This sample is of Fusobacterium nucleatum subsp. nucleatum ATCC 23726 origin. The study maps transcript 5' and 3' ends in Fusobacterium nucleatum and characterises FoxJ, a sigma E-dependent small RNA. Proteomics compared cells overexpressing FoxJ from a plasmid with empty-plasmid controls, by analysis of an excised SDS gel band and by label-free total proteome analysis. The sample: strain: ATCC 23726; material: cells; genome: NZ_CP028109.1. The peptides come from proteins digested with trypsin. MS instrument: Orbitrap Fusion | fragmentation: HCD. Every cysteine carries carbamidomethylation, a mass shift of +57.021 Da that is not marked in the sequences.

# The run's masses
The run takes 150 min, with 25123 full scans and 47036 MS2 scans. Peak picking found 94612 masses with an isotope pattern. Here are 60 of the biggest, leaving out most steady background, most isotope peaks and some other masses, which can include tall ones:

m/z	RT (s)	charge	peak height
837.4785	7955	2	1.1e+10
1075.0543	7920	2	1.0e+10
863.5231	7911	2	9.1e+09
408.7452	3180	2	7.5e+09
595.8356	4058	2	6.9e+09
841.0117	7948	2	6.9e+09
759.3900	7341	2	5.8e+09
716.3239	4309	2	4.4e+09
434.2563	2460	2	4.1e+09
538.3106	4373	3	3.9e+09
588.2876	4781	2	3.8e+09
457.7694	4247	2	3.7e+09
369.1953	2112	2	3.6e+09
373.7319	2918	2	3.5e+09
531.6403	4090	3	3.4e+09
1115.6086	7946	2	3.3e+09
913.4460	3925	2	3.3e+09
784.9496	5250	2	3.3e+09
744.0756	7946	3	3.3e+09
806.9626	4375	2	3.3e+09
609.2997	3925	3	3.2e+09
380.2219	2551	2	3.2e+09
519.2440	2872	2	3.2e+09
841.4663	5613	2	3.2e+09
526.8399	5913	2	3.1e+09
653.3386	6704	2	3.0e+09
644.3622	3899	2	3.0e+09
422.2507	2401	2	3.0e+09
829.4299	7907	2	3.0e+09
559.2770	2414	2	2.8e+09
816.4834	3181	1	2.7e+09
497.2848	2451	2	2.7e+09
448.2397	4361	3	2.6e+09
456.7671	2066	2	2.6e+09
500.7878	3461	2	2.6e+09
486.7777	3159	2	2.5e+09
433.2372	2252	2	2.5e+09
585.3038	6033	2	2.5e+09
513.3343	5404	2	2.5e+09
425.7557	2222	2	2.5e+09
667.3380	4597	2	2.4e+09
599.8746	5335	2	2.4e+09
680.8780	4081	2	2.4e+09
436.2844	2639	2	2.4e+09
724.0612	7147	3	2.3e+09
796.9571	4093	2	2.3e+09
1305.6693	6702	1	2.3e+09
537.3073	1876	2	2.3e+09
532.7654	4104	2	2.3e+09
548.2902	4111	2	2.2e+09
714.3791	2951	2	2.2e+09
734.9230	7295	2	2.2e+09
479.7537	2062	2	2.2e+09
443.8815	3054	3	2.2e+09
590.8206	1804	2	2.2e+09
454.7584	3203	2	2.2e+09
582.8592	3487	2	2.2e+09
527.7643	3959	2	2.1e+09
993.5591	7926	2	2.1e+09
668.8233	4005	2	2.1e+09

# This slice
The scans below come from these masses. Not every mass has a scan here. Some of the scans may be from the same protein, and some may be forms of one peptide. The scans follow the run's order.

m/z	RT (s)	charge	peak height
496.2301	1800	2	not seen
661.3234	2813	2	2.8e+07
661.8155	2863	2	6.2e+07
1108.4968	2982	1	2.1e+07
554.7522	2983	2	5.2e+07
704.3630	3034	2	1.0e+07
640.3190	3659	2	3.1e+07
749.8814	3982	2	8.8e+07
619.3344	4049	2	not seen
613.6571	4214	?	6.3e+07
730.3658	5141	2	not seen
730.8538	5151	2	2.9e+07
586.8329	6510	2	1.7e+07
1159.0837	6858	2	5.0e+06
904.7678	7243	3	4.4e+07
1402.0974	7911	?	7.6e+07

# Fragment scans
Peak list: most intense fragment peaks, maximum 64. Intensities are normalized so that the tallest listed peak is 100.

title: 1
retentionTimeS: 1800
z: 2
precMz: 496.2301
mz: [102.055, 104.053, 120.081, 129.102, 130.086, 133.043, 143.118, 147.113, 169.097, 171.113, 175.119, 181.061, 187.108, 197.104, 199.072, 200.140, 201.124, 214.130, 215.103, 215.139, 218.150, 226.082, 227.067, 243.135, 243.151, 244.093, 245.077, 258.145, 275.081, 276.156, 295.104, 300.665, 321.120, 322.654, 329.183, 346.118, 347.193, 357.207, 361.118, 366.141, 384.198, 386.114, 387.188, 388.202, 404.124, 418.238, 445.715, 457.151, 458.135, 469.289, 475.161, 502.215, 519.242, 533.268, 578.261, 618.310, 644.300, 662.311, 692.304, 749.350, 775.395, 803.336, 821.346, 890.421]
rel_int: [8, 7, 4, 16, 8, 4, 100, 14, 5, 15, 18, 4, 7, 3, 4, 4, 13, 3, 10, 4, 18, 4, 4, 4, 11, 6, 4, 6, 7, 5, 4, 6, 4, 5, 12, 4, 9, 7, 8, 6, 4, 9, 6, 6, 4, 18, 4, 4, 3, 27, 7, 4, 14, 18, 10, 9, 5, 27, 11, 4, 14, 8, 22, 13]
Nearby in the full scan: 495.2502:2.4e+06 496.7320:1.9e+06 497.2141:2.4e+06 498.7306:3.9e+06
Proposed peptide: GIENCAEAK, very high
Labelled peaks: E immonium 102.055 | y1-H2O 129.102 | y1-NH3 130.086 | C(cam) immonium 133.043 | a2 143.118 | y1 147.113 | b2 171.113 | y2-H2O 200.140 | y2-NH3 201.124 | internal IE-CO 215.139 | y2 218.150 | internal EN-H2O 226.082 | internal IE 243.135 | internal EN 244.093 | internal NC 275.081 | y3-H2O 329.183 | internal NCA 346.118 | y3 347.193 | internal CAE 361.118 | internal ENC-H2O 386.114 | internal ENC 404.124 | internal ENCA 475.161 | y5 578.261 | y6 692.304 | y7-H2O 803.336 | y7 821.346

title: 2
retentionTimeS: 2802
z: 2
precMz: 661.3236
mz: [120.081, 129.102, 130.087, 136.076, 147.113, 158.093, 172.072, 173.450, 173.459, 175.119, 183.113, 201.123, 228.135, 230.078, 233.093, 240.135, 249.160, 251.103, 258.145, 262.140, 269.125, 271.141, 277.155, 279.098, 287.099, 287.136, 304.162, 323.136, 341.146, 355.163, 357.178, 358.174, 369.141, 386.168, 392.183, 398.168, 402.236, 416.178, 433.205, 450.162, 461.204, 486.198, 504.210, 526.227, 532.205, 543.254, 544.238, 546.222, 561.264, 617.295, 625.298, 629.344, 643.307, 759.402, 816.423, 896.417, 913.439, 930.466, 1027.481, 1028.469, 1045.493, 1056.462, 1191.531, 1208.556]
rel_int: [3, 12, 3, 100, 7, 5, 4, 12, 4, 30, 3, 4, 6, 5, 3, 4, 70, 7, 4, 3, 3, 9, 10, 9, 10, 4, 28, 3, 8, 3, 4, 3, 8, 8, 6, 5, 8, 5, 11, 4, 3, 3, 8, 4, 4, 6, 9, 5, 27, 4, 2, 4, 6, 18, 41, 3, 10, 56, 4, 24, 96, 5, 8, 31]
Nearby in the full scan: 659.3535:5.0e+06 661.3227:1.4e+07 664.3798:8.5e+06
Proposed peptide: IYDNGVVQEER, very high
Labelled peaks: Y immonium 136.076 | y1-NH3 158.093 | internal NG 172.072 | y1 175.119 | internal VQ 228.135 | internal DN 230.078 | a2 249.160 | internal YD-CO 251.103 | internal NGV 271.141 | b2 277.155 | internal YD 279.098 | internal DNG 287.099 | y2-NH3 287.136 | y2 304.162 | internal VQE 357.178 | internal DNGV 386.168 | b3 392.183 | y3-NH3 416.178 | y3 433.205 | internal YDNG 450.162 | y4-H2O 543.254 | y4-NH3 544.238 | b5-NH3 546.222 | y4 561.264 | y5-NH3 643.307 | y6 759.402 | y7 816.423 | y8-NH3 913.439 | y8 930.466 | y9-H2O 1027.481 | y9-NH3 1028.469 | y9 1045.493 | y10-NH3 1191.531 | y10 1208.556

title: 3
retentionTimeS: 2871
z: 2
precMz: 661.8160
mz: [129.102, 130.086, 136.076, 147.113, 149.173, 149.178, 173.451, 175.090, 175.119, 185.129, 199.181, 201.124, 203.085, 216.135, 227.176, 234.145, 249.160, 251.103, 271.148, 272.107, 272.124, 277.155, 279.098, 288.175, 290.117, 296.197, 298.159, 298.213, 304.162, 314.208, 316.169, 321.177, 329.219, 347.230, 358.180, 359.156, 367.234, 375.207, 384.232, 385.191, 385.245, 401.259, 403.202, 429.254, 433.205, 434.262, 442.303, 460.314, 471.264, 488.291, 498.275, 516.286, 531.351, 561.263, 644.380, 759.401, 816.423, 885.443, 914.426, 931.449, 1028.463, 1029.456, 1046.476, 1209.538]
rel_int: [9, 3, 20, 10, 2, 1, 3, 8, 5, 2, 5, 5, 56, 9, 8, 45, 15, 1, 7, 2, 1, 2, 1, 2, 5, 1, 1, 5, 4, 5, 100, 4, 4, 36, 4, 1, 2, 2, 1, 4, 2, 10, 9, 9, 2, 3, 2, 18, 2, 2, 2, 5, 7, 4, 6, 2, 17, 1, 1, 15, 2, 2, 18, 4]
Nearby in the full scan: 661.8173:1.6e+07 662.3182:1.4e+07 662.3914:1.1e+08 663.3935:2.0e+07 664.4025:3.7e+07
Against scan 2, the neutral mass is about 0.98 Da heavier. Shared peaks include that scan's b2, y1, y2, y3, y4, y6 and y7. Shifted by that mass: scan 2's y8 to 931.449, y9 to 1046.476, y10 to 1209.538.
Proposed peptide: IYDN(deam)GVVQEER, very high
Labelled peaks: Y immonium 136.076 | y1 175.119 | a2 249.160 | internal N(deam)GV 272.124 | b2 277.155 | y2 304.162 | y3 433.205 | y4 561.263 | y6 759.401 | y7 816.423 | y8-NH3 914.426 | y8 931.449 | y9-H2O 1028.463 | y9-NH3 1029.456 | y9 1046.476 | y10 1209.538

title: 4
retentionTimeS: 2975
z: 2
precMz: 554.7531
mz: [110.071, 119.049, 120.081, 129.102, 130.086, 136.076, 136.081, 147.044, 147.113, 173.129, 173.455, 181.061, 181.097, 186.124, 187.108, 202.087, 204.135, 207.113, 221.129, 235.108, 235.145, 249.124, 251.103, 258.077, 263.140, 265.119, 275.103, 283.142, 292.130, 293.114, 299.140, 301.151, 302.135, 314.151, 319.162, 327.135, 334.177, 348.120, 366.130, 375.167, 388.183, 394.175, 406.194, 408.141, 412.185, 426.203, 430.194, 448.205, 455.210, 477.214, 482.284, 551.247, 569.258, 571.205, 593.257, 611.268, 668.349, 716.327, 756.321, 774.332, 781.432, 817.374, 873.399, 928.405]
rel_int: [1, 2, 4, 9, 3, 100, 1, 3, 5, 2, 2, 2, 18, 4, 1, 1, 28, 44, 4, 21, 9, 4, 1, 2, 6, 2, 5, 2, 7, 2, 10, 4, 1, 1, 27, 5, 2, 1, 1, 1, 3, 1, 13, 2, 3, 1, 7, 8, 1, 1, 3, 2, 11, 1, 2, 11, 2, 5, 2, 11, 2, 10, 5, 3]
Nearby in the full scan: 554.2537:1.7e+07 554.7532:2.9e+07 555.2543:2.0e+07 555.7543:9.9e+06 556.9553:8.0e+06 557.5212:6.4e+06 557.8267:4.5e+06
Proposed peptide: YQTFYSDGK, very high
Labelled peaks: F immonium 120.081 | y1-H2O 129.102 | y1-NH3 130.086 | Y immonium 136.076 | y1 147.113 | y2-H2O 186.124 | y2-NH3 187.108 | y2 204.135 | internal TF-CO 221.129 | internal TF 249.124 | internal YS 251.103 | b2-NH3 275.103 | b2 292.130 | y3-H2O 301.151 | y3-NH3 302.135 | y3 319.162 | internal YSD-H2O 348.120 | internal YSD 366.130 | b3-H2O 375.167 | y4-H2O 388.183 | internal TFY-H2O 394.175 | y4 406.194 | internal TFY 412.185 | y5-H2O 551.247 | y5 569.258 | y6 716.327 | y7 817.374 | y8-NH3 928.405

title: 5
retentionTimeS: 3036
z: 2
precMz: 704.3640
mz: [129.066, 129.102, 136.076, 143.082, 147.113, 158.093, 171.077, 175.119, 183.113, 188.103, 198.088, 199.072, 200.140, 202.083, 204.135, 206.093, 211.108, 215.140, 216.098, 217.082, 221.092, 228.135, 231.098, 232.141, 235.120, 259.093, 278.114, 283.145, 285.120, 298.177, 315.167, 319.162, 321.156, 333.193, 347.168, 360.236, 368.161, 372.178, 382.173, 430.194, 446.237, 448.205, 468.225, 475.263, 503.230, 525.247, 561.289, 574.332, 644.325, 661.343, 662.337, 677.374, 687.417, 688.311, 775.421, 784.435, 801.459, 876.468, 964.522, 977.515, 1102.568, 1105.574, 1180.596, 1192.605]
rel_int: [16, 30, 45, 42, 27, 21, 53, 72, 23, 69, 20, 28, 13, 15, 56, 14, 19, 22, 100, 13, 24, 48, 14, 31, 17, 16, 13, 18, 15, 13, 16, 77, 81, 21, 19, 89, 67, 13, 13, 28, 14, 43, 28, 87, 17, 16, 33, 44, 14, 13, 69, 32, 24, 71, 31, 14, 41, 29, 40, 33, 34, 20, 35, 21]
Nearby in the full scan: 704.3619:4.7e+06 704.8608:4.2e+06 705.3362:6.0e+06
Proposed peptide: LNSEYNLVDGRK, very high
Labelled peaks: y1-H2O 129.102 | Y immonium 136.076 | y1 147.113 | a2 200.140 | b2-NH3 211.108 | b2 228.135 | b3 315.167 | y3 360.236 | y4 475.263 | y5 574.332 | y6 687.417 | y7-NH3 784.435 | y7 801.459 | y8 964.522 | y10 1180.596

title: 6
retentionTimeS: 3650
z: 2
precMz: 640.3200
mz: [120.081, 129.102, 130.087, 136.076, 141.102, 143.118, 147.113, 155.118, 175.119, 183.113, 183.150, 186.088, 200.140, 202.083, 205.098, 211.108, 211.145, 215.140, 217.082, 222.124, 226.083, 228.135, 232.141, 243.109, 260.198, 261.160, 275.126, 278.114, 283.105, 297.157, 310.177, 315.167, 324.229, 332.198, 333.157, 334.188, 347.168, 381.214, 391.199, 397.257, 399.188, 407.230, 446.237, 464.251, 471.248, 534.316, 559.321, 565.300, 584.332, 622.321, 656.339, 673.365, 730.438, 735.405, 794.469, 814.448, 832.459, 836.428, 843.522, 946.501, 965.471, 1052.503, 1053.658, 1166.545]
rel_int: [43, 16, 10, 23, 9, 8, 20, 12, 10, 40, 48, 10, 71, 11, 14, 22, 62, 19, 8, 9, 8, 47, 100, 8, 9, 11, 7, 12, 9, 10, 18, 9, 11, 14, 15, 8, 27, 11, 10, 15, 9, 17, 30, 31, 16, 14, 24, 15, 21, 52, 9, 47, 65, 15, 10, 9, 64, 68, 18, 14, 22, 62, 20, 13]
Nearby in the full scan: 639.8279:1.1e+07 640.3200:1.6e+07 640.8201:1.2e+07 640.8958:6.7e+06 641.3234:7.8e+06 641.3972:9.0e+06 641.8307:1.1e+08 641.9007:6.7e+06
Relative to scan 5, this peptide measures about 128.09 Da lighter. The peaks in common include scan 5's b2 and b3. Shifted by that mass: scan 5's y3 to 232.141 (y2 here), y4 to 347.168 (y3 here), y5 to 446.237 (y4 here), y6 to 559.321 (y5 here), y7 to 673.365 (y6 here).
Proposed peptide: LNSEYNLVDGR, very high
Labelled peaks: Y immonium 136.076 | y1 175.119 | a2 200.140 | b2-NH3 211.108 | b2 228.135 | y2 232.141 | b3-H2O 297.157 | b3 315.167 | y3 347.168 | internal YNL 391.199 | y4 446.237 | y5 559.321 | y6-NH3 656.339 | y6 673.365 | y7 836.428 | y8 965.471 | y9 1052.503 | y10 1166.545

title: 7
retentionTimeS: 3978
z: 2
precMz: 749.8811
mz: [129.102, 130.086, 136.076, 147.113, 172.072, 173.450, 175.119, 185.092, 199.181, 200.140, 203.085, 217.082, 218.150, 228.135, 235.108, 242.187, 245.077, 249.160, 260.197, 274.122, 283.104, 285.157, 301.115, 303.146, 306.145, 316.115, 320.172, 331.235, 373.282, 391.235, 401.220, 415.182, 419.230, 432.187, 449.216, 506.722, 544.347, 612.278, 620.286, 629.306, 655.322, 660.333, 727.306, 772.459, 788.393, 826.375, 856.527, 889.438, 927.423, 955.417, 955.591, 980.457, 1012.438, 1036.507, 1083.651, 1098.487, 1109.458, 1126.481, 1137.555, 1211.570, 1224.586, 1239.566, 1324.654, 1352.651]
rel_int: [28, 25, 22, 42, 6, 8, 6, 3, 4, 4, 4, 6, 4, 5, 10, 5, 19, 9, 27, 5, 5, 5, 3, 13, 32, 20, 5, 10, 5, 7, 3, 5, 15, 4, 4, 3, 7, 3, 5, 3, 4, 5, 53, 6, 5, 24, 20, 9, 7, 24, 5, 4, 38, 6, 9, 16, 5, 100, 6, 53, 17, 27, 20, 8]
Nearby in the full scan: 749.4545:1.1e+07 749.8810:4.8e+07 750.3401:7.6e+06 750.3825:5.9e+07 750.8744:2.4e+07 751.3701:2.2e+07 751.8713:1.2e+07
Proposed peptide: YREYDVEGNLLK, very high
Labelled peaks: y1-H2O 129.102 | y1-NH3 130.086 | Y immonium 136.076 | y1 147.113 | internal GN 172.072 | internal NL-CO 200.140 | internal NL 228.135 | y2-H2O 242.187 | y2 260.197 | internal EGN-H2O 283.104 | internal GNL 285.157 | internal EGN 301.115 | b2-NH3 303.146 | b2 320.172 | y3 373.282 | b3-NH3 432.187 | b3 449.216 | b8^2 506.722 | y5 544.347 | b4 612.278 | b10^2 620.286 | b5 727.306 | y7 772.459 | b6 826.375 | a7 927.423 | b7 955.417 | b8 1012.438 | a9 1098.487 | b9-NH3 1109.458 | b9 1126.481 | a10 1211.570 | b10 1239.566 | a11 1324.654 | b11 1352.651

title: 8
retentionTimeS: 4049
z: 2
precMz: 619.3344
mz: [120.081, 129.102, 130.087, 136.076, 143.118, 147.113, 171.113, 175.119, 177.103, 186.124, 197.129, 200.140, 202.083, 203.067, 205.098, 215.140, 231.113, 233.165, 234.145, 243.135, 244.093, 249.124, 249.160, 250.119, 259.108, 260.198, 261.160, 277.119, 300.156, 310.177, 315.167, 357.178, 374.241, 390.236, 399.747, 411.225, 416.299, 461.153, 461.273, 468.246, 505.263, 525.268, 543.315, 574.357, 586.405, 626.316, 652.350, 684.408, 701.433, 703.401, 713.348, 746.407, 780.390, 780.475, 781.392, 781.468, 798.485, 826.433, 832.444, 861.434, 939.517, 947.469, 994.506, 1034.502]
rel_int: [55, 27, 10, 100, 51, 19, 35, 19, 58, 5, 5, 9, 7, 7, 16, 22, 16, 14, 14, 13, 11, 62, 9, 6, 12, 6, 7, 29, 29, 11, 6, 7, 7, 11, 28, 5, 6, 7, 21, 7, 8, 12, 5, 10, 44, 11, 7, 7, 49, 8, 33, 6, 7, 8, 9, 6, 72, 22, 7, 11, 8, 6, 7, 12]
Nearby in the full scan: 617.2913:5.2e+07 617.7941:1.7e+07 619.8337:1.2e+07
Proposed peptide: EFYPN(deam)GILKR, very high
Labelled peaks: F immonium 120.081 | Y immonium 136.076 | internal GI-CO 143.118 | internal GI 171.113 | y1 175.119 | a2 249.124 | b2-H2O 259.108 | b2 277.119 | y7^2 399.747 | y3 416.299 | y5 586.405 | y6-NH3 684.408 | y6 701.433 | y7 798.485

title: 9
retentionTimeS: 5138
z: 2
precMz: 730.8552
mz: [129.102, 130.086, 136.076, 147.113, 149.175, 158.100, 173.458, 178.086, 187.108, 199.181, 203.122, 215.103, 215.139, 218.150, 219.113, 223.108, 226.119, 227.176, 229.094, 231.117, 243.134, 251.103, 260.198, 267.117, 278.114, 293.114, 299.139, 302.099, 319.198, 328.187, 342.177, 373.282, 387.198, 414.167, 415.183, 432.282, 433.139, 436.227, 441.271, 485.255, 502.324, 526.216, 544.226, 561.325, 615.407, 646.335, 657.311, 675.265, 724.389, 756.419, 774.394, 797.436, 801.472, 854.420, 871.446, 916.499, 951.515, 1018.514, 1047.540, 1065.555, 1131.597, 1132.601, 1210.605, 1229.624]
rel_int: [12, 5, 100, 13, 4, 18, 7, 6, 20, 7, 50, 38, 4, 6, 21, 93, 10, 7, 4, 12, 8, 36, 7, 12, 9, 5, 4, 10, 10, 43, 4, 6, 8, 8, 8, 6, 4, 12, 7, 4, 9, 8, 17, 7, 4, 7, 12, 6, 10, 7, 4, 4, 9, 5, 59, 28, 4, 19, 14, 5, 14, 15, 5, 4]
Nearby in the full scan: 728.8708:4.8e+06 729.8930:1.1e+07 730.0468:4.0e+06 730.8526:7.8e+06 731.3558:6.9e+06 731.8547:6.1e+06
Proposed peptide: SYYMN(deam)GEIEIIK, very high
Labelled peaks: y1-H2O 129.102 | y1-NH3 130.086 | Y immonium 136.076 | y1 147.113 | a2 223.108 | b2 251.103 | y2 260.198 | internal N(deam)GE 302.099 | y3 373.282 | b3 414.167 | internal N(deam)GEI 415.183 | internal MN(deam)GE 433.139 | y4 502.324 | y5 615.407 | y7 801.472 | y8 916.499 | y9 1047.540 | y10 1210.605

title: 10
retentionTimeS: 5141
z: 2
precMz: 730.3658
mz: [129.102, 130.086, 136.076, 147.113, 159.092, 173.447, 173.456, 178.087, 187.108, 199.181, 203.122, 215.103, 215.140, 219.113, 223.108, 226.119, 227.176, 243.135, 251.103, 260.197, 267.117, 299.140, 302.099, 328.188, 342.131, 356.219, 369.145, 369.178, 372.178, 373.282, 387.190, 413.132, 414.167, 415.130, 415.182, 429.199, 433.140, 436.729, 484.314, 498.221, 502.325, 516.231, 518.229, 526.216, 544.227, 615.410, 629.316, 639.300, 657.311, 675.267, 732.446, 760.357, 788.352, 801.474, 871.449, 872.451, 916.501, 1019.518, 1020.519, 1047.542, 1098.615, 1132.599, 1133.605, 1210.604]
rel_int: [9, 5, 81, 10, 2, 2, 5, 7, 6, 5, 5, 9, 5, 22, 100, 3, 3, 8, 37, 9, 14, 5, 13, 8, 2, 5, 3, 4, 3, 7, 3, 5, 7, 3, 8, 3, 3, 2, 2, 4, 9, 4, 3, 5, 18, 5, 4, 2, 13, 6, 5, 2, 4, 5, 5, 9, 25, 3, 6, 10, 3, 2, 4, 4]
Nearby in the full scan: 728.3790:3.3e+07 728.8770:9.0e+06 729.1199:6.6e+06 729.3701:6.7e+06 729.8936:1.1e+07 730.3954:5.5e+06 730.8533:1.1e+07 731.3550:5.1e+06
Compared with scan 9, this peptide measures about 0.98 Da lighter. Recurring here: scan 9's b2, b3, y1, y2, y3, y4, y5 and y7.
Proposed peptide: SYYMNGEIEIIK, high
Labelled peaks: y1-H2O 129.102 | y1-NH3 130.086 | Y immonium 136.076 | y1 147.113 | internal II-CO 199.181 | internal EI-CO 215.140 | a2 223.108 | internal II 227.176 | internal EI 243.135 | b2 251.103 | y2 260.197 | internal IEI 356.219 | internal EIE 372.178 | y3 373.282 | b3 414.167 | internal GEIE 429.199 | y4-H2O 484.314 | y4 502.325 | y5 615.410 | y7 801.474

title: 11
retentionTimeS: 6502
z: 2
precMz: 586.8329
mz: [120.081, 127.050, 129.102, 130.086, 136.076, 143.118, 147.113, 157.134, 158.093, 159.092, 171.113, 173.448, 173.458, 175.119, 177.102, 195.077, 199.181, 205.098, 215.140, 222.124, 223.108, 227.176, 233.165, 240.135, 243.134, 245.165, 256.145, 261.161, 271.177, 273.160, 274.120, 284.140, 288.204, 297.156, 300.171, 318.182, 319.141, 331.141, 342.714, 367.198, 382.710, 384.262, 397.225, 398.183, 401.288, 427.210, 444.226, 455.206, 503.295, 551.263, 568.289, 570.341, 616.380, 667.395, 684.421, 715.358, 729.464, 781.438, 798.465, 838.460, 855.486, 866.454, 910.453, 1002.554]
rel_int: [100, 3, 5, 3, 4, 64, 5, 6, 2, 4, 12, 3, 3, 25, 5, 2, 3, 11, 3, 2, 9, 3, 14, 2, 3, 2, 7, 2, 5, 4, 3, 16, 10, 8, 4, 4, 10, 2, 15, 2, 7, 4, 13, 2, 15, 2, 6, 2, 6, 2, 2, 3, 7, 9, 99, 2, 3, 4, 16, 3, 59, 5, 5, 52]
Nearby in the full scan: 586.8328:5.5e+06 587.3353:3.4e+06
Proposed peptide: GIFGNPWLIR, very high
Labelled peaks: F immonium 120.081 | a2 143.118 | y1-NH3 158.093 | W immonium 159.092 | b2 171.113 | y1 175.119 | internal FG-CO 177.102 | internal LI-CO 199.181 | internal FG 205.098 | internal LI 227.176 | internal IF-CO 233.165 | internal PW-CO 256.145 | internal IF 261.161 | y2-NH3 271.177 | internal PW 284.140 | y2 288.204 | b3-H2O 300.171 | b3 318.182 | internal FGN 319.141 | y5^2 342.714 | y3-NH3 384.262 | internal PWL 397.225 | internal NPW 398.183 | y3 401.288 | internal GNPW 455.206 | b6-H2O 568.289 | y4-NH3 570.341 | y5-NH3 667.395 | y5 684.421 | y6-NH3 781.438 | y6 798.465 | y7-NH3 838.460 | y7 855.486 | y8 1002.554

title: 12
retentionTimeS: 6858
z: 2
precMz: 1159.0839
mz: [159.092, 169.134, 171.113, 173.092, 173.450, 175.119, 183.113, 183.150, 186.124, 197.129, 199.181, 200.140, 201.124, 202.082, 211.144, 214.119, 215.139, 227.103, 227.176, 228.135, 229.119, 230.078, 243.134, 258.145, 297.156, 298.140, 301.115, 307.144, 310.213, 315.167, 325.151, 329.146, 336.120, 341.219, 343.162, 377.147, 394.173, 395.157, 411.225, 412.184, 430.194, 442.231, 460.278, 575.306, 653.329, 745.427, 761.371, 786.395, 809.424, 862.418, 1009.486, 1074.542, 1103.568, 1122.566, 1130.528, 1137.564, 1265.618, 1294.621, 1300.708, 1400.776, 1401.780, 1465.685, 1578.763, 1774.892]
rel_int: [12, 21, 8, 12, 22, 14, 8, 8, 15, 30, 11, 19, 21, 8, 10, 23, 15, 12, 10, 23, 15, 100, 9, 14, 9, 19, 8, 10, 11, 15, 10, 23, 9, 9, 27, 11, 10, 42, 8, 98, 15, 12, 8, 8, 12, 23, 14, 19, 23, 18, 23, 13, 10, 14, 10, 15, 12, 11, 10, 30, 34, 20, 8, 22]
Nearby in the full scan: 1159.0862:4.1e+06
Proposed peptide: DNISIPVIGNGDIFTGEDALEK, very high
Labelled peaks: a2 202.082 | b2 230.078 | y2-H2O 258.145 | internal IPV 310.213 | a3 315.167 | b3-H2O 325.151 | b3 343.162 | b4-H2O 412.184 | b4 430.194 | y4 460.278 | y5 575.306 | y7 761.371 | y8 862.418 | y9 1009.486 | y10 1122.566 | y12 1294.621 | y14 1465.685 | y15 1578.763 | y17 1774.892

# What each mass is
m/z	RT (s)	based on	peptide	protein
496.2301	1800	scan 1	GIENCAEAK	nifR
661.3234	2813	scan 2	IYDNGVVQEER	MORN repeat protein (D5RCM2)
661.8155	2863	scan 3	IYDN(deam)GVVQEER	MORN repeat protein (D5RCM2)
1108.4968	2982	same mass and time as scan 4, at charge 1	YQTFYSDGK	MORN repeat protein (D5RCM2)
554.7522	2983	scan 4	YQTFYSDGK	MORN repeat protein (D5RCM2)
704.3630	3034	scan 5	LNSEYNLVDGRK	MORN repeat protein (D5RCM2)
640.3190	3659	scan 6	LNSEYNLVDGR	MORN repeat protein (D5RCM2)
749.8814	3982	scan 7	YREYDVEGNLLK	MORN repeat protein (D5RCM2)
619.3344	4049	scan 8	EFYPN(deam)GILKR	MORN repeat protein (D5RCM2)
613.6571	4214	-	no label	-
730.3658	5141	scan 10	SYYMNGEIEIIK	MORN repeat protein (D5RCM2)
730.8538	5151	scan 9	SYYMN(deam)GEIEIIK	MORN repeat protein (D5RCM2)
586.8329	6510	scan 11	GIFGNPWLIR	nifR
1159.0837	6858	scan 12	DNISIPVIGNGDIFTGEDALEK	nifR
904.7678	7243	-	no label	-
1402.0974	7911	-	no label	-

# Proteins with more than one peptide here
- Scans 1, 11 and 12: 3 peptides of tRNA-dihydrouridine synthase (nifR, D5RBP9). These scans cover residues 182-203, 217-226 and 279-287 of its 307 residues.
- Scans 2, 3, 4, 5, 6, 7, 8, 9 and 10: 7 peptides of MORN repeat protein (HMPREF0397_0957, D5RCM2). These scans cover residues 18-28, 41-52, 63-83, 89-98 and 160-171 of its 181 residues.